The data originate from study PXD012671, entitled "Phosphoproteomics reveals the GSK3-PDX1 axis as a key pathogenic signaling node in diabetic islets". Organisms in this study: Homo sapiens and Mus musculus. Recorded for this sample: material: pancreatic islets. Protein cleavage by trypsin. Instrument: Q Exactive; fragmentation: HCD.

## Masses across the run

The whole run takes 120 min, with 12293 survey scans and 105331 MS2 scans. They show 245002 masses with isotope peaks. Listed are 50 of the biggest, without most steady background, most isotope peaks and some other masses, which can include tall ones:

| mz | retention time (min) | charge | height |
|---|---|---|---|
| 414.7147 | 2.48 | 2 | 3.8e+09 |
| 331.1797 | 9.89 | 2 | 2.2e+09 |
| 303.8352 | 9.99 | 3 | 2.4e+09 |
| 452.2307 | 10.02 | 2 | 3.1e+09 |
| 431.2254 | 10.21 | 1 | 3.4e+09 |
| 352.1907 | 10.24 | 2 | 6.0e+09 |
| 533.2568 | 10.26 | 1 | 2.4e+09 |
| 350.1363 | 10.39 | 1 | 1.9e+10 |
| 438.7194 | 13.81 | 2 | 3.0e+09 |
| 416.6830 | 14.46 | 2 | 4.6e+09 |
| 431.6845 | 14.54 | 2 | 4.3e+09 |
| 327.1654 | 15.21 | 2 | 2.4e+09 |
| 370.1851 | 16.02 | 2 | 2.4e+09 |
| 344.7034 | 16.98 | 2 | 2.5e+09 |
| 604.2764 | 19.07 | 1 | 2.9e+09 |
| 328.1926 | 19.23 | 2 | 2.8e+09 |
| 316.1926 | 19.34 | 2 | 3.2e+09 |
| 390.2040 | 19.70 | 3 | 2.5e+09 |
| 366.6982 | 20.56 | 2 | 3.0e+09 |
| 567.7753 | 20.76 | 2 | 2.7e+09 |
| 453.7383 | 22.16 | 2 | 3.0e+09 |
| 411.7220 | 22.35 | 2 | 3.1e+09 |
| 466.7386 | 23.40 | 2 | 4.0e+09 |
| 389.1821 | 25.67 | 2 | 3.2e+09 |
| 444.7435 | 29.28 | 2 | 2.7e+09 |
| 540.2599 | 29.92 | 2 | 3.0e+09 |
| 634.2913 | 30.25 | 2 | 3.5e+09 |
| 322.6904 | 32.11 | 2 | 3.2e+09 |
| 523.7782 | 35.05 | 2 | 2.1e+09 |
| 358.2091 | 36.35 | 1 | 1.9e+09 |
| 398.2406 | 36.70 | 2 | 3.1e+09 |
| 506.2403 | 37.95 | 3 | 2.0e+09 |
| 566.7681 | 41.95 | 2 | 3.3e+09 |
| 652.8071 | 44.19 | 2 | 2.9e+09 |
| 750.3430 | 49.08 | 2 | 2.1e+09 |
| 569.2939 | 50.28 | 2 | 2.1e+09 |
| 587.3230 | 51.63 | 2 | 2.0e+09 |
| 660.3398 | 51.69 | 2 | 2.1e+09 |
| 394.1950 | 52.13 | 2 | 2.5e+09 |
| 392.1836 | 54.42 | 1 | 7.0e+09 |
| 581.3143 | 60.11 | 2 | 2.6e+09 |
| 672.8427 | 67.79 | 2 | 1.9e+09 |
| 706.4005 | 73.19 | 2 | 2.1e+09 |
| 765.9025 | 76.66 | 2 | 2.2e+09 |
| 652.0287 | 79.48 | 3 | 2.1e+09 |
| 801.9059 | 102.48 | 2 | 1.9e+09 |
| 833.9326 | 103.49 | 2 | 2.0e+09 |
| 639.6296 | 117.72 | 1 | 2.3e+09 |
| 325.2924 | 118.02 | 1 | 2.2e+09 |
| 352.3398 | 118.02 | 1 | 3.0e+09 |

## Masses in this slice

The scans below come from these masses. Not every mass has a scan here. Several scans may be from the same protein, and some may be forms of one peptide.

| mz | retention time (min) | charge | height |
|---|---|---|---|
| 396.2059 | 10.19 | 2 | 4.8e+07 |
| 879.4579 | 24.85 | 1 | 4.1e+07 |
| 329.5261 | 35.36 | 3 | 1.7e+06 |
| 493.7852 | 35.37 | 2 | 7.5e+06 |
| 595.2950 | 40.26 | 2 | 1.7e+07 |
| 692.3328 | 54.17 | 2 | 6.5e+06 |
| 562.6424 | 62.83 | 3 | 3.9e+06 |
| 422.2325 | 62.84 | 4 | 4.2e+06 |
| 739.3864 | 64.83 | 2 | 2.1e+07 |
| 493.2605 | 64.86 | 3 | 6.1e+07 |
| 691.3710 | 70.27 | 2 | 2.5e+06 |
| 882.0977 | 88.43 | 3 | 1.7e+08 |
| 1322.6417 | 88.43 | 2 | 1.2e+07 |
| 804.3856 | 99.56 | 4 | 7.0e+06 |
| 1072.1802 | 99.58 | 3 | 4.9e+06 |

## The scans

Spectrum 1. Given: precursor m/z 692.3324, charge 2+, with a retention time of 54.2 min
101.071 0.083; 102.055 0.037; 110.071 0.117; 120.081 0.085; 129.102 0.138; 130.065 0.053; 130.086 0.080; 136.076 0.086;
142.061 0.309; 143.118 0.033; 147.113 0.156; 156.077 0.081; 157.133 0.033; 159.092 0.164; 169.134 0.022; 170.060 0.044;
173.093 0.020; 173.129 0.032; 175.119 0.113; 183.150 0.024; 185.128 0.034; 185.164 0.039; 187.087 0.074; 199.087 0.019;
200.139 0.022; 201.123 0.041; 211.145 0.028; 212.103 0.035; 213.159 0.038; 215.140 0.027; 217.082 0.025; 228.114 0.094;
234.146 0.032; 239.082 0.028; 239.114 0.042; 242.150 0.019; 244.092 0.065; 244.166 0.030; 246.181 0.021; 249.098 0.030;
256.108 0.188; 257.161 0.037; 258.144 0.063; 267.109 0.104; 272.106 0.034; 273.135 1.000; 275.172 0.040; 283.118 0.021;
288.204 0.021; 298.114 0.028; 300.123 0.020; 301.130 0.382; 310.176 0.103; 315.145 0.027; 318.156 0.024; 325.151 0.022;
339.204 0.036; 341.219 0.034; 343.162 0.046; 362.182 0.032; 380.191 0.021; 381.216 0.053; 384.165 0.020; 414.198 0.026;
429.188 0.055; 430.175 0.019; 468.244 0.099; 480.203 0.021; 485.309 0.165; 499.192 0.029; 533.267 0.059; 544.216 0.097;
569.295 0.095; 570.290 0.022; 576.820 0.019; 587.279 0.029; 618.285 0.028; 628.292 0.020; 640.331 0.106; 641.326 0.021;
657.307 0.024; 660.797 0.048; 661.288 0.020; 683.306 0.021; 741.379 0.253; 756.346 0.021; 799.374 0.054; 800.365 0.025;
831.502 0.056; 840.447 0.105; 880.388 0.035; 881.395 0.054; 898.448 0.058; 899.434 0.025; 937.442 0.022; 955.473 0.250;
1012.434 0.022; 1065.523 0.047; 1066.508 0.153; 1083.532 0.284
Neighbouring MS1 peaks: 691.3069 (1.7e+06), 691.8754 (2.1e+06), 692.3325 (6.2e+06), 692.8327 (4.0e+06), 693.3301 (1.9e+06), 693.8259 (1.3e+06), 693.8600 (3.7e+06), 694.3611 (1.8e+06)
Rank 1: [Carbamidomethyl]-GWQDVTATSAYK
ID confidence: 0.60
Other candidates: something unlisted [0.40]
From: Tumor protein D52 (TPD52, P55327), if the peptide is right
Labelled peaks: 147.113 = y_1, 310.176 = y_2, 381.216 = y_3, 468.244 = y_4, 569.295 = y_5, 640.331 = y_6, 741.379 = y_7, 840.447 = y_8, 955.473 = y_9, 1083.532 = y_10, 301.130 = b_2, 429.188 = b_3, 544.216 = b_4, 129.102 = y_1-H2O, 130.086 = y_1-NH3, 1065.523 = y_10-H2O, 1066.508 = y_10-NH3, 533.267 = y_10-H2O^2, 283.118 = b_2-H2O, 273.135 = a_2, 173.093 = internal TA, 173.129 = internal VT-CO, 201.123 = internal VT, 244.092 = internal QD, 315.145 = internal WQ, 343.162 = internal QDV, 430.175 = internal WQD, 101.071 = imm. Q, 136.076 = imm. Y, 159.092 = imm. W

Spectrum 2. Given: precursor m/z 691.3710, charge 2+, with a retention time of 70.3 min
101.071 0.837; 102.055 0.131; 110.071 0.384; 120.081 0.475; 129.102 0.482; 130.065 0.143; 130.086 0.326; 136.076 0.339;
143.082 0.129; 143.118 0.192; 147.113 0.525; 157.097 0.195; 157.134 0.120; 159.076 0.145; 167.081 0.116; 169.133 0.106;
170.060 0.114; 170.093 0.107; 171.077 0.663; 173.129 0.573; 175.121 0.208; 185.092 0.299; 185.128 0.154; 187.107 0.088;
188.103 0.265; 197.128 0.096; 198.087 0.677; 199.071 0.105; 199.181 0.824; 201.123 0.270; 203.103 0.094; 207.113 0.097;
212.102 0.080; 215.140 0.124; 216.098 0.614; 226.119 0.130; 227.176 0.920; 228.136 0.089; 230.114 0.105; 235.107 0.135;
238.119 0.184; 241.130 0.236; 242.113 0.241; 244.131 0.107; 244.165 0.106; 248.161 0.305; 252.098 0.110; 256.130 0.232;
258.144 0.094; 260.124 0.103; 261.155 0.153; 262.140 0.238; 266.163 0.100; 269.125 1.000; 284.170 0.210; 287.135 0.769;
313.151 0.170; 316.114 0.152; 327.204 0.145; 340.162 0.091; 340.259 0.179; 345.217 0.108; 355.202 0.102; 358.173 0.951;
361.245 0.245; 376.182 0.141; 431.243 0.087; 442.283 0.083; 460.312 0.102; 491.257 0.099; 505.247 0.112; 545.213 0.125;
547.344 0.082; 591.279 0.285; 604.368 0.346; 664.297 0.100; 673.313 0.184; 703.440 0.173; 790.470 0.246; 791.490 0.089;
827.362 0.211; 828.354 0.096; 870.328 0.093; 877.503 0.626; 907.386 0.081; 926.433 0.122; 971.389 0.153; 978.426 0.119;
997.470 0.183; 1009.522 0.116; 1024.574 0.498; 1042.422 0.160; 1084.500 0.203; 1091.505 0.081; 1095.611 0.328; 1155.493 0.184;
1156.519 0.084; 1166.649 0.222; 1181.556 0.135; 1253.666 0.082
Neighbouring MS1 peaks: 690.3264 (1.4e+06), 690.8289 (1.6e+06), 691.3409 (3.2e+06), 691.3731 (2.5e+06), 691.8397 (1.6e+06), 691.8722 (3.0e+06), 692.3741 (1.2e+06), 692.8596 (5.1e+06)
Rank 1: [Carbamidomethyl]-ASAAFSSVGSVITK
ID confidence: 0.90
From: Tumor protein D52 (TPD52, P55327)
Labelled peaks: 147.113 = y_1, 248.161 = y_2, 361.245 = y_3, 460.312 = y_4, 547.344 = y_5, 604.368 = y_6, 703.440 = y_7, 790.470 = y_8, 877.503 = y_9, 1024.574 = y_10, 1095.611 = y_11, 1166.649 = y_12, 1253.666 = y_13, 216.098 = b_2, 287.135 = b_3, 358.173 = b_4, 505.247 = b_5, 129.102 = y_1-H2O, 130.086 = y_1-NH3, 198.087 = b_2-H2O, 269.125 = b_3-H2O, 340.162 = b_4-H2O, 101.071 = a_1, 188.103 = a_2, 143.082 = internal AA, 157.097 = internal VG, 159.076 = internal SA, 187.107 = internal SV, 197.128 = internal IT-H2O, 207.113 = internal FS-CO, 212.102 = internal SAA-H2O, 215.140 = internal IT, 226.119 = internal SVG-H2O, 230.114 = internal SAA, 235.107 = internal FS, 244.131 = internal SVG, 120.081 = imm. F

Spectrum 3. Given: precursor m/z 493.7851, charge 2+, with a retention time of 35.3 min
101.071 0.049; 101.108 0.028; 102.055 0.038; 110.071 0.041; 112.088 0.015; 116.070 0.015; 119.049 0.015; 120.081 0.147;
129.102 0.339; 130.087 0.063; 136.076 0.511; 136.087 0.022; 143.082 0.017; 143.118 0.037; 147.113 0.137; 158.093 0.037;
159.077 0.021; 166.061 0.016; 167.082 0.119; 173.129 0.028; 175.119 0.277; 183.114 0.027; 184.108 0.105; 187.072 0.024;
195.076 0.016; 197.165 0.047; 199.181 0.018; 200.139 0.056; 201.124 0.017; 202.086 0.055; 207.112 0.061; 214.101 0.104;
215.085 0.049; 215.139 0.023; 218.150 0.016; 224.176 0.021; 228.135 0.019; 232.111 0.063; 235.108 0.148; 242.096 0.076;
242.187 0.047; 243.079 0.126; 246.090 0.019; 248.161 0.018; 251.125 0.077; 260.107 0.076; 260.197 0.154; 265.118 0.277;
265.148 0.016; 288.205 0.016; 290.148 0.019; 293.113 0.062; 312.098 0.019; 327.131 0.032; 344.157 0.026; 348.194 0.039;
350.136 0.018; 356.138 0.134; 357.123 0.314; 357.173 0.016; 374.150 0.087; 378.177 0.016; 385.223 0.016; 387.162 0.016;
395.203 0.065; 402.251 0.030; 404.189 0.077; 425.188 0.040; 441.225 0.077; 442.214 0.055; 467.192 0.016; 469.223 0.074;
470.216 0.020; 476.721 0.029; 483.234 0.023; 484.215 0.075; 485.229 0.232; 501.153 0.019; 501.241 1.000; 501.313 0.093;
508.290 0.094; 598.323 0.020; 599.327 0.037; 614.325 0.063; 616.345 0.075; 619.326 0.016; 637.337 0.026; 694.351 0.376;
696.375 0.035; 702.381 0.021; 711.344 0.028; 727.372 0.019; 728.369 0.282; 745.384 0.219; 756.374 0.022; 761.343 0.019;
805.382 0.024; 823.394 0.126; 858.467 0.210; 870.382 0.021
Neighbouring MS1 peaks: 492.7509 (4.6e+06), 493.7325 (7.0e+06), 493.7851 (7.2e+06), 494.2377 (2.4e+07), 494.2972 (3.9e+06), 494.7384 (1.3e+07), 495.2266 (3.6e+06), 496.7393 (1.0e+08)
Rank 1: KLEDVNIR
ID confidence: 0.99
From: a variant or close relative of Tumor protein D52 (TPD52, P55327)
Labelled peaks: 175.119 = y_1, 288.205 = y_2, 402.251 = y_3, 501.313 = y_4, 616.345 = y_5, 745.384 = y_6, 858.467 = y_7, 242.187 = b_2, 158.093 = y_1-NH3, 385.223 = y_3-NH3, 598.323 = y_5-H2O, 599.327 = y_5-NH3, 727.372 = y_6-H2O, 728.369 = y_6-NH3, 224.176 = b_2-H2O, 469.223 = b_4-NH3, 101.108 = a_1, 102.055 = imm. E, 112.088 = imm. R-NH3
Further peaks fit a co-eluting peptide: QMNIPGGDR, 2+, precursor 494.24. Ions: 260.107 = b_2, 290.148 = y_2, 374.150 = b_3, 404.189 = y_4, 501.241 = y_5, 614.325 = y_6

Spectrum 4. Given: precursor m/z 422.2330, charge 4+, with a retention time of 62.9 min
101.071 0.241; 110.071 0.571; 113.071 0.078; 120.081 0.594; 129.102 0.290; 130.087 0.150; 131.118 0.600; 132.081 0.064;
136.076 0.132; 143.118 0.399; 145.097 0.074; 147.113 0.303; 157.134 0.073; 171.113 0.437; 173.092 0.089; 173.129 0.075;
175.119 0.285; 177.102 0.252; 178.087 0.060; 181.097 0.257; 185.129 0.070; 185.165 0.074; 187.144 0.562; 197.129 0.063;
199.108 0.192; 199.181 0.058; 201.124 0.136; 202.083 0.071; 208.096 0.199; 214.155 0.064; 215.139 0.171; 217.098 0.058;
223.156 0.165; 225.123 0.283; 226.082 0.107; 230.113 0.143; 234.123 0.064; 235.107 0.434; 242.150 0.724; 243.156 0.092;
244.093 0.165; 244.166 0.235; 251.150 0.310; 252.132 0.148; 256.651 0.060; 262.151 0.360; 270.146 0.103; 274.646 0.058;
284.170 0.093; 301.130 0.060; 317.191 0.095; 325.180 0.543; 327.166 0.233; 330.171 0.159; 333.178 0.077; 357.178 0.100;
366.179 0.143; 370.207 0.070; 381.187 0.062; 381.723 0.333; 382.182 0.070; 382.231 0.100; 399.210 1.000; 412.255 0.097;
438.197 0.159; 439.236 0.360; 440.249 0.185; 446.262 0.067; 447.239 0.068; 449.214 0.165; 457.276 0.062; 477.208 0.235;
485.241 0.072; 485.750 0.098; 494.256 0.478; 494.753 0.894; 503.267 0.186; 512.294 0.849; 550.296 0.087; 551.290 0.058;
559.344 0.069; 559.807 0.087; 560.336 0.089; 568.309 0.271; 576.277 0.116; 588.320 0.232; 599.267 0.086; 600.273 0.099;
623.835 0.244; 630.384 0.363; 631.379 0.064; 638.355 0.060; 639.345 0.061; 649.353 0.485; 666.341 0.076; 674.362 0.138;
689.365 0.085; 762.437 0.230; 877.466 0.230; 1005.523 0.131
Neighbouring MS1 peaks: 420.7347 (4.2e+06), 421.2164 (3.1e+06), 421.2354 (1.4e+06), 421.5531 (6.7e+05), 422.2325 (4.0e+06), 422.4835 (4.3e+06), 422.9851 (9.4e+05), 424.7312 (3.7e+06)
Rank 1: LQPTAGLQDLHIHSR
ID confidence: 0.99
From: Adhesion G-protein coupled receptor G1 (ADGRG1, Q9Y653)
Labelled peaks: 175.119 = y_1, 262.151 = y_2, 399.210 = y_3, 512.294 = y_4, 256.651 = y_4^2, 649.353 = y_5, 325.180 = y_5^2, 762.437 = y_6, 381.723 = y_6^2, 877.466 = y_7, 439.236 = y_7^2, 1005.523 = y_8, 503.267 = y_8^2, 559.807 = y_9^2, 588.320 = y_10^2, 623.835 = y_11^2, 674.362 = y_12^2, 242.150 = b_2, 440.249 = b_4, 568.309 = b_6, 382.182 = y_3-NH3, 494.753 = y_8-NH3^2, 225.123 = b_2-NH3, 494.256 = b_5-NH3, 550.296 = b_6-H2O, 214.155 = a_2, 412.255 = a_4, 143.118 = internal GL-CO, 145.097 = internal TA-CO, 171.113 = internal GL, 173.092 = internal TA, 181.097 = internal PT-H2O, 199.108 = internal PT, 223.156 = internal LH-CO, 230.113 = internal TAG, 244.093 = internal QD, 251.150 = internal LH, 252.132 = internal PTA-H2O, 270.146 = internal PTA, 327.166 = internal QPT, 357.178 = internal LQD, 366.179 = internal DLH, 370.207 = internal AGLQ, 101.071 = imm. Q, 110.071 = imm. H

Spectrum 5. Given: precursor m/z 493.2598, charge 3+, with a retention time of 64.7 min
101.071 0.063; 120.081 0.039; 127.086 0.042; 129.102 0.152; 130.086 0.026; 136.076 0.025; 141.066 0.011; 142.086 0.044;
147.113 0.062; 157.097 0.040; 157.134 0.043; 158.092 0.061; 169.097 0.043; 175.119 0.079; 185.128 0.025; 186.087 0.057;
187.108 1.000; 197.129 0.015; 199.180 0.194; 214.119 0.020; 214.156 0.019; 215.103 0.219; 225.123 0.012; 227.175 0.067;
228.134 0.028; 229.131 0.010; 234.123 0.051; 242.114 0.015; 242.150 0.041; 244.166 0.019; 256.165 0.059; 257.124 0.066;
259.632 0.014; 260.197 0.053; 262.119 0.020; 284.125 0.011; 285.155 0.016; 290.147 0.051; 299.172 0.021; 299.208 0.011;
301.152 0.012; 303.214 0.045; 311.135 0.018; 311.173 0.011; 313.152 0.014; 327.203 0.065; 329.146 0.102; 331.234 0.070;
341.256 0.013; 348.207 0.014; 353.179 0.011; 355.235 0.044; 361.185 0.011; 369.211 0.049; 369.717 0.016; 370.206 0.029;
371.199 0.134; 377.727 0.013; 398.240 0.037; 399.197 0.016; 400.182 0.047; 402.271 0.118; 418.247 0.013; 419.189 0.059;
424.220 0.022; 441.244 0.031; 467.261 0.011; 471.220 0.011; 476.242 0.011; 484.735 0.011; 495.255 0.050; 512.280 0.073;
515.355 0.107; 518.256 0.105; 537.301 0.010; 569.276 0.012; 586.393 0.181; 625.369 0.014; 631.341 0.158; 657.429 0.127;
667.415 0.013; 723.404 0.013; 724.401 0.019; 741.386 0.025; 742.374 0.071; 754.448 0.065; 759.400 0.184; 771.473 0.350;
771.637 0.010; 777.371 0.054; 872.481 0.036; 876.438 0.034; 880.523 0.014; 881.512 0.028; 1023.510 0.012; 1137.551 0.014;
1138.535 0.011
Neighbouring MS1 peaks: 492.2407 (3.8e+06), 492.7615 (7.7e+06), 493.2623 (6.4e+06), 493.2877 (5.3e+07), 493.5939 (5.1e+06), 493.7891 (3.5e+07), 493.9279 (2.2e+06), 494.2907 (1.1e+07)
Rank 1: GVAINFVTEEDKR
ID confidence: 0.90
From: Eukaryotic initiation factor 4A-II (EIF4A2, Q14240)
Labelled peaks: 175.119 = y_1, 303.214 = y_2, 777.371 = y_6, 876.438 = y_7, 1023.510 = y_8, 1137.551 = y_9, 569.276 = y_9^2, 157.097 = b_2, 228.134 = b_3, 158.092 = y_1-NH3, 129.102 = a_2, 120.081 = imm. F
Further peaks fit a co-eluting peptide: DVNAAIAAIK, 2+, precursor 493.29. Ions: 147.113 = y_1, 215.103 = b_2, 260.197 = y_2, 329.146 = b_3, 331.234 = y_3, 400.182 = b_4, 402.271 = y_4, 471.220 = b_5, 515.355 = y_5, 586.393 = y_6, 657.429 = y_7, 771.473 = y_8

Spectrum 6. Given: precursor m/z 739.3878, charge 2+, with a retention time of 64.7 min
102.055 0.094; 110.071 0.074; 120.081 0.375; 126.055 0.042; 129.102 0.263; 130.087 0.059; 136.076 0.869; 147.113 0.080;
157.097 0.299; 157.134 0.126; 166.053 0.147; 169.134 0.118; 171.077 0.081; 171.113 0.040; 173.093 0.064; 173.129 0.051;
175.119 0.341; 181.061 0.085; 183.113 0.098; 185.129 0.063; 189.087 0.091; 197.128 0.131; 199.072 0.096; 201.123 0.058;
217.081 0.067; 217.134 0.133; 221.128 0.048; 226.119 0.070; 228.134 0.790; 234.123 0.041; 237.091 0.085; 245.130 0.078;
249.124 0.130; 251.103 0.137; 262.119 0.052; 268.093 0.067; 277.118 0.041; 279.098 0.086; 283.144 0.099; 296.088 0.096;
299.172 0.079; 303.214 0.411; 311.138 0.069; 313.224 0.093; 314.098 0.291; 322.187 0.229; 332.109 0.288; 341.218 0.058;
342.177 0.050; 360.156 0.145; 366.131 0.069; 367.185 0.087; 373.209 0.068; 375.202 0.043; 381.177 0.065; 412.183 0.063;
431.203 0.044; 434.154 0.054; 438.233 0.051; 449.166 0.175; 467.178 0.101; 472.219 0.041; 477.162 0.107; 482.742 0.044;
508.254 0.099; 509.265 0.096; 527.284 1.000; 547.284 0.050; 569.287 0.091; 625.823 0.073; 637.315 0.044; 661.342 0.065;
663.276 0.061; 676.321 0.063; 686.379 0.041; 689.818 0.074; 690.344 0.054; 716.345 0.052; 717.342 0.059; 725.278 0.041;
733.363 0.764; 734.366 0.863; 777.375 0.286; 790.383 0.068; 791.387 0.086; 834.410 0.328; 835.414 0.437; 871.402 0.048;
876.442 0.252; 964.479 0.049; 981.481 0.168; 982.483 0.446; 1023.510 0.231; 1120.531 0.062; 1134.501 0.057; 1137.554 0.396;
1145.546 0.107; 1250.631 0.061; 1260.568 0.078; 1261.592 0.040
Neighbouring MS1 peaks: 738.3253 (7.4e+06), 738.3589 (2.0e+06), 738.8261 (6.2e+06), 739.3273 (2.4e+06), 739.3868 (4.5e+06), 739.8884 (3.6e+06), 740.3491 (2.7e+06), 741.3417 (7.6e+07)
The same neutral mass as scan 5, in a different charge state and at about the same time. The peaks in common include that scan's b_2, b_3, y_1, y_2, y_6, y_7, y_8 and y_9.
Rank 1: GVAINFVTEEDKR
ID confidence: 0.99
From: Eukaryotic initiation factor 4A-II (EIF4A2, Q14240)
Labelled peaks: 175.119 = y_1, 303.214 = y_2, 547.284 = y_4, 676.321 = y_5, 777.375 = y_6, 876.442 = y_7, 1023.510 = y_8, 1137.554 = y_9, 1250.631 = y_10, 625.823 = y_10^2, 661.342 = y_11^2, 157.097 = b_2, 228.134 = b_3, 341.218 = b_4, 1120.531 = y_9-NH3, 438.233 = b_5-NH3, 129.102 = a_2, 313.224 = a_4, 299.172 = internal AIN, 375.202 = internal INF, 102.055 = imm. E, 120.081 = imm. F
Further peaks fit a co-eluting peptide: ESDYFTPQGEFR, 2+, precursor 738.33. Ions: 217.081 = b_2, 322.187 = y_2, 332.109 = b_3, 508.254 = y_4, 733.363 = y_6, 834.410 = y_7, 981.481 = y_8

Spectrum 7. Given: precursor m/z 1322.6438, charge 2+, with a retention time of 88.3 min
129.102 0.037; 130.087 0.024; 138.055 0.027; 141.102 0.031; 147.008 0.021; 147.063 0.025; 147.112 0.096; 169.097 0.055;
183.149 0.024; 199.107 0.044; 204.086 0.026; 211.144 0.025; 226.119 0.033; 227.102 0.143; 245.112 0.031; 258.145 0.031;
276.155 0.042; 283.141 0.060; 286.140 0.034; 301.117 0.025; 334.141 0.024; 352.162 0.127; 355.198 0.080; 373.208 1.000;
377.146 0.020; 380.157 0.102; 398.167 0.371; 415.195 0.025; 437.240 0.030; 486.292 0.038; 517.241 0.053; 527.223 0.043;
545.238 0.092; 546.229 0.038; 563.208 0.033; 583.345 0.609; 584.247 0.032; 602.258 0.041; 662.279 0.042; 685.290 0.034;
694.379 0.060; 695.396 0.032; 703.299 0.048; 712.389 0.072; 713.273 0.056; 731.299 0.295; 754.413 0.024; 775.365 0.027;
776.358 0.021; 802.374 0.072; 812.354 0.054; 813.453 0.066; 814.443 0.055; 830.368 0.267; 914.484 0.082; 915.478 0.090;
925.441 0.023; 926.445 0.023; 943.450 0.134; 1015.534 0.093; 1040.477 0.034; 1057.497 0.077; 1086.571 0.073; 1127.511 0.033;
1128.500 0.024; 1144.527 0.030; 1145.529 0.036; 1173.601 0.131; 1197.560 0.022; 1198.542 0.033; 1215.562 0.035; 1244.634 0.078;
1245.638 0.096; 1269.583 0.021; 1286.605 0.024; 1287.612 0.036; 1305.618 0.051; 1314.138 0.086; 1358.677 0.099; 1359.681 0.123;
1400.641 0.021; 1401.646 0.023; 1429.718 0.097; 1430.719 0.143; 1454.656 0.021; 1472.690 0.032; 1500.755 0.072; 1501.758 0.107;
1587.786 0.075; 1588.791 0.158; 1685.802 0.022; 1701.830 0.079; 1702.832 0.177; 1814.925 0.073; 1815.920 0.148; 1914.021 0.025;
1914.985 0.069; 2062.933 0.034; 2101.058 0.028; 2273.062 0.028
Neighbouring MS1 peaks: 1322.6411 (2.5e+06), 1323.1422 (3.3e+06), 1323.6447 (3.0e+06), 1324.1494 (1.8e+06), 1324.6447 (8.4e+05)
Rank 1: PAGGDFGEVLNSAANASATTTEPLPEK
ID confidence: 0.99
From: Tumor protein D52 (TPD52, P55327)
Labelled peaks: 147.112 = y_1, 276.155 = y_2, 373.208 = y_3, 486.292 = y_4, 583.345 = y_5, 712.389 = y_6, 914.484 = y_8, 1015.534 = y_9, 1086.571 = y_10, 1173.601 = y_11, 1244.634 = y_12, 1358.677 = y_13, 1429.718 = y_14, 1500.755 = y_15, 1587.786 = y_16, 1701.830 = y_17, 1814.925 = y_18, 169.097 = b_2, 226.119 = b_3, 283.141 = b_4, 398.167 = b_5, 545.238 = b_6, 602.258 = b_7, 731.299 = b_8, 830.368 = b_9, 943.450 = b_10, 1057.497 = b_11, 1144.527 = b_12, 1215.562 = b_13, 1286.605 = b_14, 1400.641 = b_15, 129.102 = y_1-H2O, 130.087 = y_1-NH3, 258.145 = y_2-H2O, 355.198 = y_3-H2O, 694.379 = y_6-H2O, 380.157 = b_5-H2O, 527.223 = b_6-H2O, 584.247 = b_7-H2O, 812.354 = b_9-H2O, 925.441 = b_10-H2O, 1040.477 = b_11-NH3, 1127.511 = b_12-NH3, 1197.560 = b_13-H2O, 1198.542 = b_13-NH3, 1269.583 = b_14-NH3, 1454.656 = b_16-NH3, 141.102 = a_2, 517.241 = a_6, 802.374 = a_9, 1314.138 = p-NH3^2, 183.149 = internal PL-CO, 199.107 = internal EP-CO, 211.144 = internal PL, 227.102 = internal EP, 286.140 = internal GEV, 301.117 = internal AGGD, 334.141 = internal FGE, 377.146 = internal GGDF, 437.240 = internal EPLP, 926.445 = b_10-H2O 13C, 1145.529 = b_12 13C, 1245.638 = y_12 13C, 1287.612 = b_14 13C, 1359.681 = y_13 13C, 1401.646 = b_15 13C, 1430.719 = y_14 13C, 1501.758 = y_15 13C, 1815.920 = y_18 13C

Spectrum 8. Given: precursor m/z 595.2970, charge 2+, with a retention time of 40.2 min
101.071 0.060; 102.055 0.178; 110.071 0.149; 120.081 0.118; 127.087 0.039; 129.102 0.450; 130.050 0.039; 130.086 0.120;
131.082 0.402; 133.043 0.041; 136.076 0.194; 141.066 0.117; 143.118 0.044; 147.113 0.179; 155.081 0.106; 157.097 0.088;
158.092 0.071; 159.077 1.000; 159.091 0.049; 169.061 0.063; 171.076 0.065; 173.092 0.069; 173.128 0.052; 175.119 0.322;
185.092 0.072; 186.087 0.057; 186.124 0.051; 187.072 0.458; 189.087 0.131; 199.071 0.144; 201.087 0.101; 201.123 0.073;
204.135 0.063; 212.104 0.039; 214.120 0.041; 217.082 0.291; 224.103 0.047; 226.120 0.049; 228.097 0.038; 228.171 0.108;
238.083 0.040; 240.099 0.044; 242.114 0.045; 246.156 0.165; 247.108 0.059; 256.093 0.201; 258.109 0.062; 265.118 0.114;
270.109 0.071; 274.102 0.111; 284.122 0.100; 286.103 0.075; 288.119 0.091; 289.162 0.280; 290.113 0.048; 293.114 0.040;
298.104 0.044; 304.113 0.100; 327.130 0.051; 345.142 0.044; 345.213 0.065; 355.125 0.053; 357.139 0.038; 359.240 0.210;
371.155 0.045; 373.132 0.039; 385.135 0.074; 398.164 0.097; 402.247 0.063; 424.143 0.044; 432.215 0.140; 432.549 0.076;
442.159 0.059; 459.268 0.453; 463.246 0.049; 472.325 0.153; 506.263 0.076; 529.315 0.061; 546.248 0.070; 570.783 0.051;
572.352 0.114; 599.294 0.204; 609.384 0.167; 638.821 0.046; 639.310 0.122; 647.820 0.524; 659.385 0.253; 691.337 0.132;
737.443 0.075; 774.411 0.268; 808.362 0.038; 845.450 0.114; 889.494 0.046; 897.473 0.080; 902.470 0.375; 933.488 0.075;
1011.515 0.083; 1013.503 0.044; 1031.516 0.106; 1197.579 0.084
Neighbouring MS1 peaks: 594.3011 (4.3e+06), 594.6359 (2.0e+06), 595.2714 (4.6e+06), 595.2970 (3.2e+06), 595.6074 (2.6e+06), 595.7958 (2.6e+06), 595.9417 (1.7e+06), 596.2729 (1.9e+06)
Rank 1: unidentified
Part of the spectrum fits: DASESPGENC[Carbamidomethyl]QHLLAR, 3+, precursor 595.27. Ions: 175.119 = y_1, 187.072 = b_2, 246.156 = y_2, 274.102 = b_3, 359.240 = y_3, 472.325 = y_4, 609.384 = y_5, 737.443 = y_6, 897.473 = y_7, 1011.515 = y_8, 1197.579 = y_10

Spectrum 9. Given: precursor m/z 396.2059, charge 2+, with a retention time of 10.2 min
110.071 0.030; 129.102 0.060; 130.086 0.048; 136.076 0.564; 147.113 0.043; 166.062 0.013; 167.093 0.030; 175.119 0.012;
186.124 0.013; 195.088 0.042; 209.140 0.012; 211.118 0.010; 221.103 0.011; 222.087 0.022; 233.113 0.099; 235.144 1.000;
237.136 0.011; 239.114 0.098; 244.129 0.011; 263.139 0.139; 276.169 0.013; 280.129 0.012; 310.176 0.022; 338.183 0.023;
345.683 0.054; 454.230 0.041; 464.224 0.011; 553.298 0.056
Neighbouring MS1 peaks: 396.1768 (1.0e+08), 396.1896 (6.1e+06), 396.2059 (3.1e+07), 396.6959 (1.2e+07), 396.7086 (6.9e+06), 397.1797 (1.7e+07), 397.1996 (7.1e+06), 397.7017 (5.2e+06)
Rank 1: THVGSYK
ID confidence: 0.99
From: G-rich sequence factor 1 (GRSF1, Q12849)
Labelled peaks: 147.113 = y_1, 310.176 = y_2, 454.230 = y_4, 553.298 = y_5, 345.683 = y_6^2, 239.114 = b_2, 338.183 = b_3, 129.102 = y_1-H2O, 130.086 = y_1-NH3, 221.103 = b_2-H2O, 464.224 = b_5-H2O, 211.118 = a_2, 209.140 = internal HV-CO, 237.136 = internal HV, 244.129 = internal VGS, 110.071 = imm. H, 136.076 = imm. Y

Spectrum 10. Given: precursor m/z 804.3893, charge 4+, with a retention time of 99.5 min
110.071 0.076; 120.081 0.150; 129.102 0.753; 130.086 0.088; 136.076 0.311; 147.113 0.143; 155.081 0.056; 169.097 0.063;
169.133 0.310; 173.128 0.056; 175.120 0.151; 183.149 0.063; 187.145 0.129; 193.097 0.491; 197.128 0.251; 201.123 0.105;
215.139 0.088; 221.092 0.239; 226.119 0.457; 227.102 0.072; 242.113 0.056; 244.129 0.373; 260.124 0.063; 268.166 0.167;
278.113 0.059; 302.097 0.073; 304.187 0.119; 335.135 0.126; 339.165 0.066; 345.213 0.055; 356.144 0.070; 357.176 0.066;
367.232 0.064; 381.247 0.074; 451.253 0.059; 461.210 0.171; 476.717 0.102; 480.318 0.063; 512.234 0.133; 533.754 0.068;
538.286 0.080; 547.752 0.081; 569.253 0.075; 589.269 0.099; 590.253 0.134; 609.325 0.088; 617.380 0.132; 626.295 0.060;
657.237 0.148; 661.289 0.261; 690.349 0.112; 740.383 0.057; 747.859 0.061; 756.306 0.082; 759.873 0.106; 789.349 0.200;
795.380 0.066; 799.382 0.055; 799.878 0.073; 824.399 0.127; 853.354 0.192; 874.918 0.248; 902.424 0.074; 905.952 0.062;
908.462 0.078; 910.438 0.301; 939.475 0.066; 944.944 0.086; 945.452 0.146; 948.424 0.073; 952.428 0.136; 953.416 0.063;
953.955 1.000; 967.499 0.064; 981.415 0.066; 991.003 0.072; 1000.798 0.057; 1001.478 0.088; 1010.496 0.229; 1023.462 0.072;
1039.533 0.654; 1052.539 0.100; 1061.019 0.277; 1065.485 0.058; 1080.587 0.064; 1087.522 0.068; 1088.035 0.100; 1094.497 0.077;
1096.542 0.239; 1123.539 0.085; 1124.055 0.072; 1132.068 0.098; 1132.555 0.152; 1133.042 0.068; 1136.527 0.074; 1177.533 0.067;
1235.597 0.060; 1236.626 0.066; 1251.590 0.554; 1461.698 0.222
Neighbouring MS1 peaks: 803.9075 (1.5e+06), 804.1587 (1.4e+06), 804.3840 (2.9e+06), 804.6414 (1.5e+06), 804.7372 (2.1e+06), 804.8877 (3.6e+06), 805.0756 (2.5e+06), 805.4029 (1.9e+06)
Rank 1: PVPEEGEDVAATISATETLSEEEQEELRR
ID confidence: 0.90
From: Tumor protein D52 (TPD52, P55327)
Labelled peaks: 175.120 = y_1, 759.873 = y_12^2, 824.399 = y_13^2, 874.918 = y_14^2, 910.438 = y_15^2, 953.955 = y_16^2, 1010.496 = y_17^2, 1061.019 = y_18^2, 1096.542 = y_19^2, 1132.068 = y_20^2, 197.128 = b_2, 853.354 = b_8, 952.428 = b_9, 1023.462 = b_10, 1094.497 = b_11, 944.944 = y_16-H2O^2, 945.452 = y_16-NH3^2, 1087.522 = y_19-H2O^2, 1088.035 = y_19-NH3^2, 1123.539 = y_20-NH3^2, 1177.533 = b_12-H2O, 169.133 = a_2, 799.878 = p-H2O^4, 226.119 = internal AAT-H2O, 242.113 = internal SAT-H2O, 244.129 = internal AAT, 260.124 = internal SAT, 302.097 = internal GED, 356.144 = internal PEE, 357.176 = internal DVAA, 657.237 = internal PEEGED

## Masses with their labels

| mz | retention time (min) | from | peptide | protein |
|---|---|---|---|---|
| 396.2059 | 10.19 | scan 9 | THVGSYK | GRSF1 |
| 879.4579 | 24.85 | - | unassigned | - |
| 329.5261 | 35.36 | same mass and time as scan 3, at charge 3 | KLEDVNIR | a variant or close relative of TPD52 |
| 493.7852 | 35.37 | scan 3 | KLEDVNIR | a variant or close relative of TPD52 |
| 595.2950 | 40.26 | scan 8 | unassigned | - |
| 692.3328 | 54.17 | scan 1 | [Carbamidomethyl]-GWQDVTATSAYK (uncertain) | TPD52, if the peptide is right |
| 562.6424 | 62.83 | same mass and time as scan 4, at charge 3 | LQPTAGLQDLHIHSR | ADGRG1 |
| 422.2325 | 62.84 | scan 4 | LQPTAGLQDLHIHSR | ADGRG1 |
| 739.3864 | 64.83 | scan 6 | GVAINFVTEEDKR | EIF4A2 |
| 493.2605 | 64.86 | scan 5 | GVAINFVTEEDKR | EIF4A2 |
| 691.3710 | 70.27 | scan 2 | [Carbamidomethyl]-ASAAFSSVGSVITK | TPD52 |
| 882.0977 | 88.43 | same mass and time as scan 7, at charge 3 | PAGGDFGEVLNSAANASATTTEPLPEK | TPD52 |
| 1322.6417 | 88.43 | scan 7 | PAGGDFGEVLNSAANASATTTEPLPEK | TPD52 |
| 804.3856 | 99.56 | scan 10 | PVPEEGEDVAATISATETLSEEEQEELRR | TPD52 |
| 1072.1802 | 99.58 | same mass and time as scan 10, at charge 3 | PVPEEGEDVAATISATETLSEEEQEELRR | TPD52 |

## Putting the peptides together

- Scans 2, 3, 7 and 10: 4 peptides of Tumor protein D52 (TPD52, P55327) or of its close relatives. Scan 1 may belong here too.